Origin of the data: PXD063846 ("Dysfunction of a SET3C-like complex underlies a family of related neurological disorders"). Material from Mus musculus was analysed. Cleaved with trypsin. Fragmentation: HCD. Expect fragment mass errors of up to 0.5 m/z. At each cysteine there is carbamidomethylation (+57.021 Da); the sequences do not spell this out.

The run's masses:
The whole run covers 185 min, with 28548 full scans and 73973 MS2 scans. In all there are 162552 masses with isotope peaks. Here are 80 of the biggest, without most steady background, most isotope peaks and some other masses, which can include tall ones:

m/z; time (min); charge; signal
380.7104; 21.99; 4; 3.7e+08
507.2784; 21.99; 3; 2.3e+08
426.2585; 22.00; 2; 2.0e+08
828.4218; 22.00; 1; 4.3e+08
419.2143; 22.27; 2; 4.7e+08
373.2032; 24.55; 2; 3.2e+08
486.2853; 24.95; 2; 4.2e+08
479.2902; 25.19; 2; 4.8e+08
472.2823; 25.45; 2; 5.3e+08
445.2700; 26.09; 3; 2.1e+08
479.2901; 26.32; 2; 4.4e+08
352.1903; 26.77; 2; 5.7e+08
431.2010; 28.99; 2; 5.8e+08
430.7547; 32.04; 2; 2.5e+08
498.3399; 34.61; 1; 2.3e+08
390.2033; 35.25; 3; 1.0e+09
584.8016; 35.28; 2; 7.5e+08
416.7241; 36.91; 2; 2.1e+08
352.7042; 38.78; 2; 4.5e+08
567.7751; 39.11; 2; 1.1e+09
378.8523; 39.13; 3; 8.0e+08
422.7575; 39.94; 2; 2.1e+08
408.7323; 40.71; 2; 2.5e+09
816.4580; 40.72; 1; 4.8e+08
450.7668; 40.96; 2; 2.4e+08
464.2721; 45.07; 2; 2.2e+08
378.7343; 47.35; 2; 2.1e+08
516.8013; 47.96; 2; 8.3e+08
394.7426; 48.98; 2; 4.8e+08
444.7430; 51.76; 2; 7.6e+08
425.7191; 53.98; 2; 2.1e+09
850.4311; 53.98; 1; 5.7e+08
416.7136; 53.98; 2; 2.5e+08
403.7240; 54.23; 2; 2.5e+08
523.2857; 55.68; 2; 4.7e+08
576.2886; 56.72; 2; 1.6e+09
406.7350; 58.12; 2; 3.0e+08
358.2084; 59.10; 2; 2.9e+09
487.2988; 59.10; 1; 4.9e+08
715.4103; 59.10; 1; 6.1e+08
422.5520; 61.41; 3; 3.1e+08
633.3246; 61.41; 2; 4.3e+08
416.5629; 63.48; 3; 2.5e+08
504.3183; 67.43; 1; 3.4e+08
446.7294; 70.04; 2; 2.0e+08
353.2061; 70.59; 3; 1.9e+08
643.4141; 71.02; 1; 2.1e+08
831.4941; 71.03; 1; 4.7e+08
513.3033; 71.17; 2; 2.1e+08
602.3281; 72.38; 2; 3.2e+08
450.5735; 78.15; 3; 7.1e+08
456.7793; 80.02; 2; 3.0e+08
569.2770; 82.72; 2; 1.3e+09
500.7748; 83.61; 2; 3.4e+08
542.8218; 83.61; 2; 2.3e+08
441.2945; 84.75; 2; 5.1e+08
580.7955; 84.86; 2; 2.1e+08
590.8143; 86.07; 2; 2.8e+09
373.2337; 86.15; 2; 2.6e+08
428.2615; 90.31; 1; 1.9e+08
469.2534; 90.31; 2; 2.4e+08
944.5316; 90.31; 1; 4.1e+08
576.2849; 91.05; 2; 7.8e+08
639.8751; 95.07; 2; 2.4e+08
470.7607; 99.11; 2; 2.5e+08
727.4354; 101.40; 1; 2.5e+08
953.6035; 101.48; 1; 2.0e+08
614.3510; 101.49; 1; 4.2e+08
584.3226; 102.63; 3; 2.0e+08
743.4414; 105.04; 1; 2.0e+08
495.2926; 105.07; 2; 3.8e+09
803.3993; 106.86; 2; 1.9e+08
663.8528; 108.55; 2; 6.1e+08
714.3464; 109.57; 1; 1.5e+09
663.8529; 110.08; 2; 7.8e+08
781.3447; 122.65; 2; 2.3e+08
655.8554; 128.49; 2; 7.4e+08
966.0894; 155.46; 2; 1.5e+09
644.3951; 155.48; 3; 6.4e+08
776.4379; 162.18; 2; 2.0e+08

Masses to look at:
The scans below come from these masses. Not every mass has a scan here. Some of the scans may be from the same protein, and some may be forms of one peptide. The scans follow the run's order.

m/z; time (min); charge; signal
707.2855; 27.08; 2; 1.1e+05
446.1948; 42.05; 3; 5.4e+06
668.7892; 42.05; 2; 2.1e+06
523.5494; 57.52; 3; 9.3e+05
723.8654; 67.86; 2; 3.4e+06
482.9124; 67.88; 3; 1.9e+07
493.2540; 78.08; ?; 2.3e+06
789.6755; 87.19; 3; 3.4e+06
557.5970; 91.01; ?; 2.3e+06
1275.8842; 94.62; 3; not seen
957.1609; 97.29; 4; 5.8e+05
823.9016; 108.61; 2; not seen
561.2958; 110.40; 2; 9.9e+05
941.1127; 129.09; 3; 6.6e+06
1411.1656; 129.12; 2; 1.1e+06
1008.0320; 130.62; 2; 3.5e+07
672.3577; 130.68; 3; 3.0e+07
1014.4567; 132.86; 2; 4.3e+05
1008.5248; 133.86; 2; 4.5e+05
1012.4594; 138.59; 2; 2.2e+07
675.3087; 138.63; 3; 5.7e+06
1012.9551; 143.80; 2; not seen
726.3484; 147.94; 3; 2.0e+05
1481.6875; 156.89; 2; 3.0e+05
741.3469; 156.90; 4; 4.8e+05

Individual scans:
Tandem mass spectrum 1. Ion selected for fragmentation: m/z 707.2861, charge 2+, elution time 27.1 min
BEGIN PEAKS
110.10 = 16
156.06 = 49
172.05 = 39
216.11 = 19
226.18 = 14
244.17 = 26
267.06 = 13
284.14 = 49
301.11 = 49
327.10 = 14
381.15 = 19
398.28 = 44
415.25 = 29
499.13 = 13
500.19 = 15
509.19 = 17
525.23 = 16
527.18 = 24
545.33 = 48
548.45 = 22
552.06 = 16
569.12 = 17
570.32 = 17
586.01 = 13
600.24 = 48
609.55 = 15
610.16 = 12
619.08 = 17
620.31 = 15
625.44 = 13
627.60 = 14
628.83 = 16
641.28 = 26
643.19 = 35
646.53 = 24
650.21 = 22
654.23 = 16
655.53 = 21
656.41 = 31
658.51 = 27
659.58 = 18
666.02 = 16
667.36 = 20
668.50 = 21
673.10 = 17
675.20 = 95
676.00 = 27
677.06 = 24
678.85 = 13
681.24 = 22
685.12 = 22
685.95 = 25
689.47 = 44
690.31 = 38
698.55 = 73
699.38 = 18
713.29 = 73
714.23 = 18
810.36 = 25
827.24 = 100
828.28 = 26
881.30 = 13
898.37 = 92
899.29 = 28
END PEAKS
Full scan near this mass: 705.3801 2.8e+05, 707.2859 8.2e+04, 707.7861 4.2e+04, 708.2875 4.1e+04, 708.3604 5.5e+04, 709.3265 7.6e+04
Candidates, best first:
1) NGENTANGEENGAH, 0.99
Fragment annotation:
imm H 110.10
y1 156.06
b2 172.05
y3 284.14
b3 301.11
y4-NH3 381.15
y4 398.28
b4 415.25
b5-NH3 499.13
y10++ 500.19
y5-H2O 509.19
y5 527.18
b6-NH3 570.32
y6 656.41
precursor-H2O++ 698.55
y7 713.29
y7 iso1 714.23
y8 827.24
y8 iso1 828.28
y9-NH3 881.30
y9 898.37
y9 iso1 899.29

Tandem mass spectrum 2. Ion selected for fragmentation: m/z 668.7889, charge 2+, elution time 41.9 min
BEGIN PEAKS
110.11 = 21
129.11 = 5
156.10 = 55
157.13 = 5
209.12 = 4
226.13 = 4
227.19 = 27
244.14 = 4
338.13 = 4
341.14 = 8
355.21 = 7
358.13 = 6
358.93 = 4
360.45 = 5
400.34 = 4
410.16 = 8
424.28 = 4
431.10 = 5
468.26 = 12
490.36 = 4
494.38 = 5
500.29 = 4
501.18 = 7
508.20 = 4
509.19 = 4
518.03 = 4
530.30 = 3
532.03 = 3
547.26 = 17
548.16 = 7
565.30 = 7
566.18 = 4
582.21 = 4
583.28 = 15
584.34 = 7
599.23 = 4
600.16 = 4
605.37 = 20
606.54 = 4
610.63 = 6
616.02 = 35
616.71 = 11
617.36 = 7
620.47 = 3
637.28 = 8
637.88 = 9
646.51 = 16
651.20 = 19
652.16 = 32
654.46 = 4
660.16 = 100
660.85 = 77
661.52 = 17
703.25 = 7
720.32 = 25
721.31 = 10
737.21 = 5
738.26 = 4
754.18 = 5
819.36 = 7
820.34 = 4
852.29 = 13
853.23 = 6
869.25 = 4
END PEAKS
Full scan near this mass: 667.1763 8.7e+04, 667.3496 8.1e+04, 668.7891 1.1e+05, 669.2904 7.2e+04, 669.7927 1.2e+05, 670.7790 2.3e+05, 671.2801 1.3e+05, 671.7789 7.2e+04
Candidates, best first:
1) QDNCVHDLQAH, 0.99
Fragment annotation:
imm H 110.11
y1 156.10
y2-H2O 209.12
b2-H2O 226.13
y2 227.19
b2 244.14
y3-NH3 338.13
b3-NH3 341.14
y3 355.21
b3 358.13
y4 468.26
b4-NH3 501.18
y9++ 547.26
y5-H2O 565.30
y5 583.28
y5 iso1 584.34
b5-H2O 599.23
b5 617.36
precursor-H2O++ 660.16
y6 720.32
y6 iso1 721.31
b6-NH3 737.21
y7 819.36
y7 iso1 820.34
b7-NH3 852.29
b7-NH3 iso1 853.23
b7 869.25

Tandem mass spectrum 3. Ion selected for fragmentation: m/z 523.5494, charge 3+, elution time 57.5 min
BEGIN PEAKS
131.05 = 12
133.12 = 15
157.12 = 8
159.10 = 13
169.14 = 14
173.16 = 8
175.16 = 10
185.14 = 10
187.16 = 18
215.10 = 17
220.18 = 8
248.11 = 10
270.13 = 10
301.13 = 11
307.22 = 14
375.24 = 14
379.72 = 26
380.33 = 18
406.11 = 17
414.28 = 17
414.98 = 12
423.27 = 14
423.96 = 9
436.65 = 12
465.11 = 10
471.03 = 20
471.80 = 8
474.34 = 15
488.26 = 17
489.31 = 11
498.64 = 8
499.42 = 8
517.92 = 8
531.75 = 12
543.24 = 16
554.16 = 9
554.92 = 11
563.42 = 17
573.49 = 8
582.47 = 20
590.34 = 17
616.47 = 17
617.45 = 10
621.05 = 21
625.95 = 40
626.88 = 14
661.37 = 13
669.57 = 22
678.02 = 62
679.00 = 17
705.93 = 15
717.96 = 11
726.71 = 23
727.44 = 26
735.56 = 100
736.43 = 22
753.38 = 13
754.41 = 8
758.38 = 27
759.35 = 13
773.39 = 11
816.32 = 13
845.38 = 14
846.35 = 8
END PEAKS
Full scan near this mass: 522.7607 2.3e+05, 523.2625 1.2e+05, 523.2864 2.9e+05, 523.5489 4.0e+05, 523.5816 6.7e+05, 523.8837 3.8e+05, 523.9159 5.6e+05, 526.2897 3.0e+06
Candidates, best first:
1) ASCSTDMCIHVCK, 0.99
Fragment annotation:
a2 131.05
b2 159.10
y2 307.22
y3 or b4 406.11
y7++ 474.34
y8++ 531.75
y4 543.24
y9++ or b10++ 582.47
y10++ 625.95
y11++ 705.93
b7 753.38
b7 iso1 754.41
y6 816.32

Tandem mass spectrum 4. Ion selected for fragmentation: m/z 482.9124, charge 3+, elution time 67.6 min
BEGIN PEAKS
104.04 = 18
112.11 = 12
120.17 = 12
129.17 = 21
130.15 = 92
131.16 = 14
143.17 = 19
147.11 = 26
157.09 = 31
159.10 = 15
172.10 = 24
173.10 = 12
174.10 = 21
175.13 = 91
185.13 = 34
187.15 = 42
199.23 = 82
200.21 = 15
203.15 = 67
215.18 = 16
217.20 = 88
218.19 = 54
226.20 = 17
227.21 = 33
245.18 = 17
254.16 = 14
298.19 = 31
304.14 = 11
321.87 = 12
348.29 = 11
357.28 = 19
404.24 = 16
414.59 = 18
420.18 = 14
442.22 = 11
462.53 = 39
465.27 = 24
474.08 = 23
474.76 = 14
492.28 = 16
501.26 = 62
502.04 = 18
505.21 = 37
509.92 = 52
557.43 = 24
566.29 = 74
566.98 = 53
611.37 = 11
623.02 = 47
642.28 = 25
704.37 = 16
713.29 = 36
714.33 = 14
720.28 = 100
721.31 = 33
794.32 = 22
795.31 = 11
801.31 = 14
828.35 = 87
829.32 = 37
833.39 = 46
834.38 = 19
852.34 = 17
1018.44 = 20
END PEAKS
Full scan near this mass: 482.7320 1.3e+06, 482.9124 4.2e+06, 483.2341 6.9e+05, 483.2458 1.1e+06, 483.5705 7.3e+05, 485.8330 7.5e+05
Candidates, best first:
1) TTIIW(+3.99)DAHTGEAK, 0.90
Fragment annotation:
y1-H2O 129.17
y1 147.11
y3++ 174.10
a2 175.13
b2 203.15
y2 218.19
b3-H2O 298.19
y6++ 321.87
y7-H2O++ 348.29
y7++ 357.28
y4 404.24
y8++ 414.59
y5 505.21
y9++ 509.92
y10-H2O++ 557.43
y10++ 566.29
y11++ 623.02
y6 642.28
y7 713.29
y7 iso1 714.33
y8 828.35
y8 iso1 829.32
y9 1018.44

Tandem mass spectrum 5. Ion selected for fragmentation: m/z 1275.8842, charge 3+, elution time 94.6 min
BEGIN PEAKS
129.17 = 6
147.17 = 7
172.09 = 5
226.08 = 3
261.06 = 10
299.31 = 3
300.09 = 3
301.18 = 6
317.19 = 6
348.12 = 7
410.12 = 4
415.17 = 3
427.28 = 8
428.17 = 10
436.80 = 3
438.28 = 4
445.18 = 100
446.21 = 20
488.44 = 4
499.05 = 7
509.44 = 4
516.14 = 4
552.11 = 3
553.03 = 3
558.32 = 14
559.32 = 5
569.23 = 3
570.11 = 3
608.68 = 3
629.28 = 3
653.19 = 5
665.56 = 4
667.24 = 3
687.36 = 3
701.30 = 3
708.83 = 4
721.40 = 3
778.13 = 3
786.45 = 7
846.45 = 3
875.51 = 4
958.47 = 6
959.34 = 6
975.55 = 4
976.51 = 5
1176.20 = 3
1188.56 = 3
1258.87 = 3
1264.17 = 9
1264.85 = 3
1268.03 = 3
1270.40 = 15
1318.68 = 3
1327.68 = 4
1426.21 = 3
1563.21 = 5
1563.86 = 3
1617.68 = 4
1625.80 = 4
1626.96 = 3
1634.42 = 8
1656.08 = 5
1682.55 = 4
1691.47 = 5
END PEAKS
Candidates, best first:
1) NGENTANGEENGAHTIANNHTDMMEVDGDVEIPSNK picked at isotope +1, 0.40
2) NGENTANGEEN(+0.98)GAHTIANNHTDMMEVDGDVEIPSNK, 0.35
3) NGENTANGEENGAHTIANN(+0.98)HTDMMEVDGDVEIPSNK, 0.05
4) NGENTANGEENGAHTIAN(+0.98)NHTDMMEVDGDVEIPSNK, 0.05
5) other, 0.15
Fragment annotation (top candidate):
y1-H2O 129.17
y1 147.17
b2 172.09
y2 261.06
b3 301.18
y3 348.12
b4 415.17
y4-H2O 427.28
y4-NH3 428.17
y4 445.18
y4 iso1 446.21
b5 516.14
y5 558.32
y5 iso1 559.32
b6-H2O 569.23
y6 687.36
b7 701.30
y7 786.45
y9 958.47
y14 1563.86
b31++ 1634.42

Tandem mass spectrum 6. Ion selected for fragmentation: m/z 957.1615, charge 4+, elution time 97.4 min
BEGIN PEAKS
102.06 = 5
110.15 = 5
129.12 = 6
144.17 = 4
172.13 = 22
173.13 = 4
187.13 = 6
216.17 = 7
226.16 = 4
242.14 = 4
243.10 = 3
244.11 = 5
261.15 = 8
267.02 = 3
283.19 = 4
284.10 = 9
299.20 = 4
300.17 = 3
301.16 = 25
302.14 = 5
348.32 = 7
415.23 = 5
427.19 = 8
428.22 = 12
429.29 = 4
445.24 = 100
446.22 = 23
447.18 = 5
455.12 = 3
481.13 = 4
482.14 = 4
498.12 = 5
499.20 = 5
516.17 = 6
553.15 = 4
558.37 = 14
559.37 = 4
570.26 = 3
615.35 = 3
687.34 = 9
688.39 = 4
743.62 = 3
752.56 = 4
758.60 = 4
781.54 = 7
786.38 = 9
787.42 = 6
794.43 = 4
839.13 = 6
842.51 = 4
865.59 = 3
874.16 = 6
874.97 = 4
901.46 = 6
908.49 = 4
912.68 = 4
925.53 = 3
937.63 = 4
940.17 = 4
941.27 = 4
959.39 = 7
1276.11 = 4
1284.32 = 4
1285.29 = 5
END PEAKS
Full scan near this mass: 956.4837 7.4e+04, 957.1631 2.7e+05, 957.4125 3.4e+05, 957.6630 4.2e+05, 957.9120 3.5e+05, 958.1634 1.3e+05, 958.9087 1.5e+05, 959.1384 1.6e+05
Candidates, best first:
1) NGENTANGEEN(+0.98)GAHTIANNHTDMMEVDGDVEIPSNK, 0.30
2) NGENTAN(+0.98)GEENGAHTIANNHTDMMEVDGDVEIPSNK, 0.20
3) NGENTANGEENGAHTIANN(+0.98)HTDMMEVDGDVEIPSNK, 0.05
4) NGENTANGEENGAHTIAN(+0.98)NHTDMMEVDGDVEIPSNK, 0.05
5) other, 0.40
Same sequence; the site is what is uncertain.
Fragment annotation (top candidate):
imm H 110.15
y1-H2O 129.12
a2 144.17
b2 172.13
y2-NH3 244.11
y2 261.15
b3-H2O 283.19
b3-NH3 284.10
b3 301.16
y3 348.32
b4 415.23
y4-H2O 427.19
y4-NH3 428.22
y4-NH3 iso1 429.29
y4 445.24
y4 iso1 446.22
b5-NH3 499.20
b5 516.17
y5 558.37
y5 iso1 559.37
b6-NH3 570.26
y6 687.34
y6 iso1 688.39
y7 786.38
y7 iso1 787.42
y8 901.46
y23++ 1284.32

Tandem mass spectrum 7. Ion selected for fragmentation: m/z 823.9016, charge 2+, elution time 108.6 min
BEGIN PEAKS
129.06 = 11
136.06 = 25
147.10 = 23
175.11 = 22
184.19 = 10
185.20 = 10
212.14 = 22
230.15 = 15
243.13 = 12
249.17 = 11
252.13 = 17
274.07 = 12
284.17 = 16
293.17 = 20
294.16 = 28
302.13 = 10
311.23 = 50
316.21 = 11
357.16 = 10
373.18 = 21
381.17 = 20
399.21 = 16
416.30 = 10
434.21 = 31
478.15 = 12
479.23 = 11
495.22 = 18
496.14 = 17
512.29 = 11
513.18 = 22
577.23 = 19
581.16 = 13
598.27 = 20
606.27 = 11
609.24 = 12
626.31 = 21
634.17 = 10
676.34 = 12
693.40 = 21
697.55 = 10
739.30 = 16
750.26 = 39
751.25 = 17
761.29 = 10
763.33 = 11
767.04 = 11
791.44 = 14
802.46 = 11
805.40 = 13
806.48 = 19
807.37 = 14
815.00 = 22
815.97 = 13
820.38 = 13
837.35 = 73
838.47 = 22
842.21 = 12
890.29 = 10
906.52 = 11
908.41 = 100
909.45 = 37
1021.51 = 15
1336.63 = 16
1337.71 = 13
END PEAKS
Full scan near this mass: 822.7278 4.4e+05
Candidates, best first:
1) NPVSDLLASGSGDSTAR, 0.99
Fragment annotation:
y1 175.11
a2 184.19
b2 212.14
b3-H2O 293.17
b3-NH3 294.16
b3 311.23
b4-NH3 381.17
y4 434.21
b5-H2O 495.22
b5 513.18
a6 598.27
y6 606.27
b6-NH3 609.24
b6 626.31
y7 693.40
b7 739.30
y8 750.26
y8 iso1 751.25
y16++ 767.04
precursor-H2O++ 815.00
y9-NH3 820.38
y9 837.35
y9 iso1 838.47
y10 908.41
y10 iso1 909.45
y11 1021.51
y14 1336.63
y14 iso1 1337.71

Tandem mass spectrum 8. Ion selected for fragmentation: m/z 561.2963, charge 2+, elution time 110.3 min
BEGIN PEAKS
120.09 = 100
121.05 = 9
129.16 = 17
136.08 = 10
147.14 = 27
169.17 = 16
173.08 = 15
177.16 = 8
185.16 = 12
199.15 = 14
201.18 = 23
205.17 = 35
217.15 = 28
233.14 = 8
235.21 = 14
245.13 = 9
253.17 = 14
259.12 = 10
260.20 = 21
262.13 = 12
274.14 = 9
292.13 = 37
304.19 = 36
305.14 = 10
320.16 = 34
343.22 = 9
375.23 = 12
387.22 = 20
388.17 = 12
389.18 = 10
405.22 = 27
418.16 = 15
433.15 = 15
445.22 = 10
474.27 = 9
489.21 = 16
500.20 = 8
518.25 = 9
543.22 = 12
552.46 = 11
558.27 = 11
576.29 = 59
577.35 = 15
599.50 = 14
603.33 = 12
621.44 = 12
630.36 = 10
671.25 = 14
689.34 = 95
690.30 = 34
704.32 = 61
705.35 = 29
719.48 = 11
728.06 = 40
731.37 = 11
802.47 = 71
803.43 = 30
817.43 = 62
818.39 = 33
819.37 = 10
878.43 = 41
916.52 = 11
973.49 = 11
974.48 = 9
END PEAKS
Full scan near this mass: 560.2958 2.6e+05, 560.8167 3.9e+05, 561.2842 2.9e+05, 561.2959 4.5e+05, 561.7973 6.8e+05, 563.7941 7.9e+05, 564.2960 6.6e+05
Candidates, best first:
1) GN(+0.98)FILSAGVDK, 0.99
Fragment annotation:
imm F 120.09
y1-H2O 129.16
y1 147.14
b2 173.08
y2-NH3 or y5++ 245.13
y2 262.13
a3 292.13
b3 320.16
y3-H2O 343.22
a4 405.22
y4 418.16
b4 433.15
y5 489.21
a5 518.25
precursor-H2O++ 552.46
y6-H2O 558.27
y6 576.29
y6 iso1 577.35
y7 689.34
y7 iso1 690.30
b7 704.32
b7 iso1 705.35
y8 802.47
y8 iso1 803.43

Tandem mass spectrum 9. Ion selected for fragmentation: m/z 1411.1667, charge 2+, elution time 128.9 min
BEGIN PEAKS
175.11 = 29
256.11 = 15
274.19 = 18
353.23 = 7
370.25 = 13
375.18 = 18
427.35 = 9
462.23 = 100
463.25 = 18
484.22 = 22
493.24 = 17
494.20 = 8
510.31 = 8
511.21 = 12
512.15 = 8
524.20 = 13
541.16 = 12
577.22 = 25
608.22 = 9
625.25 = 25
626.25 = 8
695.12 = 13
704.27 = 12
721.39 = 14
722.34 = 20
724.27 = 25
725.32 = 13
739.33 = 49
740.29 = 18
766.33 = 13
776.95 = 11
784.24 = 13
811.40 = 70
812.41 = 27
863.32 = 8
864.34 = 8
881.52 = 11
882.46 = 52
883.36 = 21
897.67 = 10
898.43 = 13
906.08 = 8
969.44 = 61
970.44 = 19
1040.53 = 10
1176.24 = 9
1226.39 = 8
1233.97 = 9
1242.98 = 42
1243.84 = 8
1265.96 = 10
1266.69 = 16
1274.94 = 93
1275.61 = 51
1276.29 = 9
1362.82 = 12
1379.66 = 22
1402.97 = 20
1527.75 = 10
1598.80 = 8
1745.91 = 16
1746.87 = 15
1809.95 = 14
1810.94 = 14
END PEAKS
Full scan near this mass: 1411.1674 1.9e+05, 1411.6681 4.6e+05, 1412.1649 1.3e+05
Candidates, best first:
1) WSPTGPGTNNPNANLM(+15.99)LASASFDSTVR, 0.99
Fragment annotation:
y1 175.11
b2-H2O 256.11
y2 or b2 274.19
b3-H2O 353.23
y3 375.18
y4 462.23
y4 iso1 463.25
b5-H2O 511.21
y5 577.22
b6-H2O 608.22
b6 626.25
y6 724.27
y6 iso1 725.32
b8-H2O 766.33
b8 784.24
y7 811.40
y7 iso1 812.41
y8-H2O 864.34
y8 882.46
y8 iso1 883.36
b9 898.43
y9 969.44
y9 iso1 970.44
y10 1040.53
y24++ 1226.39
y25++ 1274.94
y14 1527.75
y15 1598.80
y17 1809.95
y17 iso1 1810.94

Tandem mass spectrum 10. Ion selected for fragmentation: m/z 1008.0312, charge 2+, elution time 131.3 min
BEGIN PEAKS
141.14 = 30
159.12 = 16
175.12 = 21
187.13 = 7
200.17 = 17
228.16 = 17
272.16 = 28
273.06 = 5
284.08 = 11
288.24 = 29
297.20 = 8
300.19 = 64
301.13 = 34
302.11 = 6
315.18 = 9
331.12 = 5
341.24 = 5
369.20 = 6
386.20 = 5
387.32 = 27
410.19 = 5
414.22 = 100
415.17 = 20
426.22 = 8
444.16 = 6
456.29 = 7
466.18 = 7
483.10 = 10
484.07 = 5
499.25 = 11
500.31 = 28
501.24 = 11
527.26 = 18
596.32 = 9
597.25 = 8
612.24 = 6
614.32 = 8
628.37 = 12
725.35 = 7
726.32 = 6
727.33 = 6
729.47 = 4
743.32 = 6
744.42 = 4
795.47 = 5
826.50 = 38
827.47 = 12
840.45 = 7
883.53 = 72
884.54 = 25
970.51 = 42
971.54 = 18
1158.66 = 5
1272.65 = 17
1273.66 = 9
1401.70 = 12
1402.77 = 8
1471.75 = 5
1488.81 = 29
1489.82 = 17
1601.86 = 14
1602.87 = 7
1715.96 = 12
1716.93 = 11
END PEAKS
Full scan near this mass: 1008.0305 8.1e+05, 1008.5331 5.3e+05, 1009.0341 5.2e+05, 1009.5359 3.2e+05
Candidates, best first:
1) IWNLSENSTSGPTQLVLR, 0.99
Fragment annotation:
imm W 159.12
y1 175.12
a2 272.16
y2 288.24
b2 300.19
y3-H2O 369.20
a3 386.20
y3 387.32
b3 414.22
b3 iso1 415.17
a4 499.25
y4 500.31
y4 iso1 501.24
b4 527.26
b5-H2O 596.32
b5 614.32
y5 628.37
b6-H2O 725.35
y6 729.47
b6 743.32
y7 826.50
y7 iso1 827.47
b7-NH3 840.45
y8 883.53
y8 iso1 884.54
y9 970.51
y9 iso1 971.54
y11 1158.66
y12 1272.65
y12 iso1 1273.66
y13 1401.70
y13 iso1 1402.77
y14-NH3 1471.75
y14 1488.81
y14 iso1 1489.82
y15 1601.86
y15 iso1 1602.87
y16 1715.96
y16 iso1 1716.93

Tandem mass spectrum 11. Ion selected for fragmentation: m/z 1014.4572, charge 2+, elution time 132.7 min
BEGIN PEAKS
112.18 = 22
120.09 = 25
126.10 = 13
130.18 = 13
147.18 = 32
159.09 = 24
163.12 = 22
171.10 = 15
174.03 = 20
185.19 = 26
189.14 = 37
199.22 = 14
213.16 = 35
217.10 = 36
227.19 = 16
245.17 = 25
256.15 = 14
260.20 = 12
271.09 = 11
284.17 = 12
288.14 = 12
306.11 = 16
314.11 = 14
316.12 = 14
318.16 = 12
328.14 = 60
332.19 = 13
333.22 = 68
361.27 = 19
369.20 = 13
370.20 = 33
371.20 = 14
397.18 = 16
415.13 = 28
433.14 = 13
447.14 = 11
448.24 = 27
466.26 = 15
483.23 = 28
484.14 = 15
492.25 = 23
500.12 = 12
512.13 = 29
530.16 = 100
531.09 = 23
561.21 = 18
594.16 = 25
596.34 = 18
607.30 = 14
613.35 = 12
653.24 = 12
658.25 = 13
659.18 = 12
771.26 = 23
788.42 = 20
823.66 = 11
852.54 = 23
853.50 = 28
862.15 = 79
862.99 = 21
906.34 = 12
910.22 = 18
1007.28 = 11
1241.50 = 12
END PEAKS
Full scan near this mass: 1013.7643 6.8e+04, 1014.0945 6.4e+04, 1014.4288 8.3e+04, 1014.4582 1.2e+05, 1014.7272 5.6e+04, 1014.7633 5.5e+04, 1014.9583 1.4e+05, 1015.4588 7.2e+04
Candidates, best first:
1) W(+3.99)DPTGNLLASCSDDMTLK, 0.40
2) other, 0.60
Fragment annotation:
y1-NH3 130.18
y1 147.18
a1 163.12
y2 260.20
b2-H2O 288.14
b2 306.11
y3 361.27
y4 492.25
b5 561.21
y5 607.30
b6-NH3 658.25
b7-NH3 771.26
b7 788.42
y16++ 862.15

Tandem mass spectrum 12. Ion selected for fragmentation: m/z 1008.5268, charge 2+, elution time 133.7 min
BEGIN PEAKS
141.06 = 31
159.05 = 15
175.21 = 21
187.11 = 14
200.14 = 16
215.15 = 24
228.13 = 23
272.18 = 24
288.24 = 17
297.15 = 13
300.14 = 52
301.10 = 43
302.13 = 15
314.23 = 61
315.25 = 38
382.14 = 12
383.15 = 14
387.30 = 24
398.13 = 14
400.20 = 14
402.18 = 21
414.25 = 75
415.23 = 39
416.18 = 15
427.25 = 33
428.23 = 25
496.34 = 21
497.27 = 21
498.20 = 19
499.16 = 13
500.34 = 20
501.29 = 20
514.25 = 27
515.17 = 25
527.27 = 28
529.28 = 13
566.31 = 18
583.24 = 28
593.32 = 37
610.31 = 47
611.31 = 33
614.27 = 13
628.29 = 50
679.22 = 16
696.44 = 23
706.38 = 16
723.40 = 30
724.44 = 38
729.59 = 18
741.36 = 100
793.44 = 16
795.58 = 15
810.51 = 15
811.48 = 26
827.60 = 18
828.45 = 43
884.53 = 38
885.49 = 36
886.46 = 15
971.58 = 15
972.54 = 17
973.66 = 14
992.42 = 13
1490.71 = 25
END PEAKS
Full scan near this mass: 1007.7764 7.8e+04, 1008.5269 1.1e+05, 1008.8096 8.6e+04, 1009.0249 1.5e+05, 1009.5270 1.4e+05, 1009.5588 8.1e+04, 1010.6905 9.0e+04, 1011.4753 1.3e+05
Relative to scan 10, the neutral mass is about 0.99 Da heavier. Recurring here: that scan's b2, b3, b4, b5, y1, y2, y3 and y4.
Candidates, best first:
1) IWNLSENSTSGPTQ(+0.98)LVLR, 0.75
2) other, 0.25
Fragment annotation:
imm W 159.05
y1 175.21
a2 272.18
y2 288.24
b2 300.14
y3 387.30
b3 414.25
y4 500.34
b4 527.27
b5 614.27
y7-NH3 810.51
y7 827.60
y8 884.53
y9 971.58

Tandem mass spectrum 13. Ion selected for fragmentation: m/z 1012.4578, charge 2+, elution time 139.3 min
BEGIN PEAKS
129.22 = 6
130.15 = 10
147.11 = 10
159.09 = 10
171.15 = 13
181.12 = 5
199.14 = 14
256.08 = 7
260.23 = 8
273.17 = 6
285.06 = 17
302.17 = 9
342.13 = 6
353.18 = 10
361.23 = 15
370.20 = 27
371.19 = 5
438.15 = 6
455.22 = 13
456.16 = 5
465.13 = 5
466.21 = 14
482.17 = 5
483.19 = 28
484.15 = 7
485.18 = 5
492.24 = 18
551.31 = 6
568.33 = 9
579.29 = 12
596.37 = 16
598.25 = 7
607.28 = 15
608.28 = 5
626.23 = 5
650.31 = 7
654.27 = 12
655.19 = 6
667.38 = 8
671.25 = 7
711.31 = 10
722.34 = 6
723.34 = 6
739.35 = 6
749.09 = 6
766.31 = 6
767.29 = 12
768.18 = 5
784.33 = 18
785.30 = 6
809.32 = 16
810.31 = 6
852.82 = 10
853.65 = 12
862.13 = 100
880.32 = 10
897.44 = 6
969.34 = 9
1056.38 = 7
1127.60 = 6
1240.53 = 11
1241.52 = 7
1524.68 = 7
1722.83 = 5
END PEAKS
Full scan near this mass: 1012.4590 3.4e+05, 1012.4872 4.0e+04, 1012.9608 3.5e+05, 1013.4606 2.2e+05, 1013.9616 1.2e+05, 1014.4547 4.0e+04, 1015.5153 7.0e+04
Candidates, best first:
1) WDPTGNLLASCSDDMTLK, 0.99
Fragment annotation:
y1-H2O 129.22
y1-NH3 130.15
y1 147.11
y2 260.23
b2-NH3 285.06
b2 302.17
y3 361.23
b4-H2O 482.17
b4-NH3 483.19
b4-NH3 iso1 484.15
y4 492.24
y5 607.28
y5 iso1 608.28
b6-NH3 654.27
b6-NH3 iso1 655.19
b6 671.25
y6 722.34
b7-H2O 766.31
b7-NH3 767.29
b7-NH3 iso1 768.18
b7 784.33
b7 iso1 785.30
y7 809.32
y7 iso1 810.31
y16++ 862.13
b8-NH3 880.32
b8 897.44
y8 969.34
y9 1056.38
y11 1240.53
y11 iso1 1241.52
y14 1524.68
y16 1722.83

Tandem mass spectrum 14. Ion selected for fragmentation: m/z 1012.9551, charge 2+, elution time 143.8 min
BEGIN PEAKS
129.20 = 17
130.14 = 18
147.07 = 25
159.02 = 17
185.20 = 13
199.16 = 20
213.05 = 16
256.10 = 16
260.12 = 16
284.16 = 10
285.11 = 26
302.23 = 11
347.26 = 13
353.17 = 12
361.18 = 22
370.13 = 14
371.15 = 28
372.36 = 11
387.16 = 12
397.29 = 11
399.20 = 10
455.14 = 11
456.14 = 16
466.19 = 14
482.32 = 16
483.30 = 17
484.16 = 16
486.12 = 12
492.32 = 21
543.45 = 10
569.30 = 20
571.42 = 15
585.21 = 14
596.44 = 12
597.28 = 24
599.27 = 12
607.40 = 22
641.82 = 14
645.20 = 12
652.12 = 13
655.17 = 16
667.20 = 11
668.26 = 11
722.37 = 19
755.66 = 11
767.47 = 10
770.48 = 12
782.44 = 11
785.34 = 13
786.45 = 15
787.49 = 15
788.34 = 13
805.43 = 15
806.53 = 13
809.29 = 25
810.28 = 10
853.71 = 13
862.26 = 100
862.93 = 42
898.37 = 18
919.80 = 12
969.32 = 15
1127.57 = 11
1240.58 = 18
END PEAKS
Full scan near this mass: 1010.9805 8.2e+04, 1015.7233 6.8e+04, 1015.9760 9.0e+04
Compared with scan 13, this peptide measures about 0.99 Da heavier. Shared peaks include that scan's y3, y4, y5, y6, y7, y8, y11 and y16++.
Candidates, best first:
1) WDPTGN(+0.98)LLASCSDDMTLK, 0.90
Fragment annotation:
y1 147.07
y2 260.12
b2-H2O 284.16
b2 302.23
y3 361.18
a3 371.15
b3 399.20
y4 492.32
y5 607.40
b6-NH3 655.17
y6 722.37
b7 785.34
y7 809.29
y7 iso1 810.28
y16++ 862.26
b8 898.37
y8 969.32
y10 1127.57
y11 1240.58

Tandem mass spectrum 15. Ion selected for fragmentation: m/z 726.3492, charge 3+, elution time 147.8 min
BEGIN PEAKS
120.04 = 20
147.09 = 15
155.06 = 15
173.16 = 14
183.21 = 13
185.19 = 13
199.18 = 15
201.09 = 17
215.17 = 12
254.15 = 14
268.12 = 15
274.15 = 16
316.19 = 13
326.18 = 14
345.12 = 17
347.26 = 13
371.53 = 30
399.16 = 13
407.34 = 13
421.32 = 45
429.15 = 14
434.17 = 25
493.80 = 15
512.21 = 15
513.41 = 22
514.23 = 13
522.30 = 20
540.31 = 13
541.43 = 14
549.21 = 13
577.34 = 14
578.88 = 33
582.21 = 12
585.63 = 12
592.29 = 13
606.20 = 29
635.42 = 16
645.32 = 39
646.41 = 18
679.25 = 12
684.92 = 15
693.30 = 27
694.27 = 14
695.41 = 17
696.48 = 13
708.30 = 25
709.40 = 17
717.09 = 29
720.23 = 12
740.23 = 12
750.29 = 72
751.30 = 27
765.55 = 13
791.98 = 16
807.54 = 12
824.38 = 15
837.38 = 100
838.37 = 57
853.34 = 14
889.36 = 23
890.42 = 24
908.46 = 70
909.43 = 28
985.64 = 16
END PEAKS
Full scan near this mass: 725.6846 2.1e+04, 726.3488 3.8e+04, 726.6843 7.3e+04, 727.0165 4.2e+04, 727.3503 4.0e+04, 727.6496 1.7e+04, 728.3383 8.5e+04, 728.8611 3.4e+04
Against scan 7, the neutral mass is about 530.24 Da heavier. Shared peaks include that scan's y4, y6, y7, y8, y9 and y10.
Candidates, best first:
1) ICAWNPVSDLLASGSGDSTAR, 0.99
Fragment annotation:
b2 274.15
b3 345.12
y3 or y7++ 347.26
b7++ 421.32
y4 434.17
y5 549.21
b10++ 578.88
y6 606.20
b11++ 635.42
b5 645.32
b5 iso1 646.41
y7 693.30
y7 iso1 694.27
y8 750.29
y8 iso1 751.30
b7-NH3 or y17++ 824.38
y9 837.38
y9 iso1 838.37
y10 908.46
y10 iso1 909.43

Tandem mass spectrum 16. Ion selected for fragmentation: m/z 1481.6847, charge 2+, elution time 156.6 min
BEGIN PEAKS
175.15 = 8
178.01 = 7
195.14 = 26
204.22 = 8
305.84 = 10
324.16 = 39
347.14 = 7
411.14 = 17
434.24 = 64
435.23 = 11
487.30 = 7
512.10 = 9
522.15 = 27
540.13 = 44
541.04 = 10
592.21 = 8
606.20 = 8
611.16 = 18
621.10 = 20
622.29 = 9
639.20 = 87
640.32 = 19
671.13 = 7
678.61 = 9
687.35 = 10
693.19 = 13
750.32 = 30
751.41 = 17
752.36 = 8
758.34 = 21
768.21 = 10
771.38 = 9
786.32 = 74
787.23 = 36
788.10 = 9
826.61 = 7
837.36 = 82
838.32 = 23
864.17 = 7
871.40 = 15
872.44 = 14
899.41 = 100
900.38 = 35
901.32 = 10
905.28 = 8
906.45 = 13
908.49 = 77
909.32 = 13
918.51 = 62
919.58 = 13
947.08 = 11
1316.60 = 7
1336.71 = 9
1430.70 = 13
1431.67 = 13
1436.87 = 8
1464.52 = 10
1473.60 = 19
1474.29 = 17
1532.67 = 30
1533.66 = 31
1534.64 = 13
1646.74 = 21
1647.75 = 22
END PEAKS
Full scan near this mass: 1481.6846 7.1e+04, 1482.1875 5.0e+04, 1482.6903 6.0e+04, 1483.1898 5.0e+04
Against scan 15, this peptide measures about 785.33 Da heavier. The peaks in common include that scan's y4, y6, y7, y8, y9 and y10. Shifted by that mass: scan 15's b5 to 1430.70 (b12 here).
Candidates, best first:
1) GHESEVFICAWNPVSDLLASGSGDSTAR, 0.99
Fragment annotation:
y1 175.15
b2-NH3 178.01
b2 195.14
b3 324.16
y3 347.14
b4 411.14
y4 434.24
y4 iso1 435.23
a5 512.10
b5-H2O 522.15
b5 540.13
b5 iso1 541.04
y6 606.20
b6 639.20
b6 iso1 640.32
y7 693.19
y8 750.32
y8 iso1 751.41
a7 758.34
b7-H2O 768.21
b7 786.32
b7 iso1 787.23
y9 837.36
y9 iso1 838.32
a8 871.40
b8 899.41
b8 iso1 900.38
y10 908.49
y10 iso1 909.32
b11 1316.60
y14 1336.71
b12 1430.70
b12 iso1 1431.67
y16 1532.67
y16 iso1 1533.66
y17 1646.74
y17 iso1 1647.75

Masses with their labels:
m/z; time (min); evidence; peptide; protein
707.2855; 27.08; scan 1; NGENTANGEENGAH; Tbl1xr1
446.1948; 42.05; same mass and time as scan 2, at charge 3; QDNCVHDLQAH; Tbl1xr1
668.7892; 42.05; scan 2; QDNCVHDLQAH; Tbl1xr1
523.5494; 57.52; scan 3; ASCSTDMCIHVCK; Tbl1xr1
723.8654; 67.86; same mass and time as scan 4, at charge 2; TTIIW(+3.99)DAHTGEAK; Tbl1xr1 (or a close relative)
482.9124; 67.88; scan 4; TTIIW(+3.99)DAHTGEAK; Tbl1xr1 (or a close relative)
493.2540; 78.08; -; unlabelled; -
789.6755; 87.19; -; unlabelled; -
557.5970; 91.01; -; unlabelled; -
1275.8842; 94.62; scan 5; NGENTANGEENGAHTIANNHTDMMEVDGDVEIPSNK picked at isotope +1 (modification uncertain); Tbl1xr1
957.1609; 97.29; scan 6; NGENTANGEEN(+0.98)GAHTIANNHTDMMEVDGDVEIPSNK (only a guess); Tbl1xr1, if the peptide is right
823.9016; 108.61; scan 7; NPVSDLLASGSGDSTAR; Tbl1xr1 (or a close relative)
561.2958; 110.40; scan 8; GN(+0.98)FILSAGVDK; Tbl1xr1
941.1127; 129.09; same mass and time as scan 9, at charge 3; WSPTGPGTNNPNANLM(+15.99)LASASFDSTVR; Tbl1xr1
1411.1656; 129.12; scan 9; WSPTGPGTNNPNANLM(+15.99)LASASFDSTVR; Tbl1xr1
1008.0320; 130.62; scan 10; IWNLSENSTSGPTQLVLR; Tbl1xr1
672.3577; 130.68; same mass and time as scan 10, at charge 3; IWNLSENSTSGPTQLVLR; Tbl1xr1
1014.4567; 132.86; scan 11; W(+3.99)DPTGNLLASCSDDMTLK (only a guess); Tbl1xr1, if the peptide is right
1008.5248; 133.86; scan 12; IWNLSENSTSGPTQ(+0.98)LVLR (uncertain); Tbl1xr1, if the peptide is right
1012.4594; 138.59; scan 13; WDPTGNLLASCSDDMTLK; Tbl1xr1
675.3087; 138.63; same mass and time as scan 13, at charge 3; WDPTGNLLASCSDDMTLK; Tbl1xr1
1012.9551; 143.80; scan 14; WDPTGN(+0.98)LLASCSDDMTLK; Tbl1xr1
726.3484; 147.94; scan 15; ICAWNPVSDLLASGSGDSTAR; Tbl1xr1 (or a close relative)
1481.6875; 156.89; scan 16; GHESEVFICAWNPVSDLLASGSGDSTAR; Tbl1xr1 (or a close relative)
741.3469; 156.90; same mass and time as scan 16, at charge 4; GHESEVFICAWNPVSDLLASGSGDSTAR; Tbl1xr1 (or a close relative)

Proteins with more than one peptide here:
- Scans 1, 2, 3, 4, 5, 7, 8, 9, 10, 13, 14, 15 and 16: 12 peptides of F-box-like/WD repeat-containing protein TBL1XR1 (Tbl1xr1, Q8BHJ5). These scans cover residues 126-161, 167-212, 278-301, 323-335, 357-374, 380-390 and 399-425 of its 514 residues. 4 of the peptides could also come from a close relative. Scans 6, 11 and 12 may belong here too.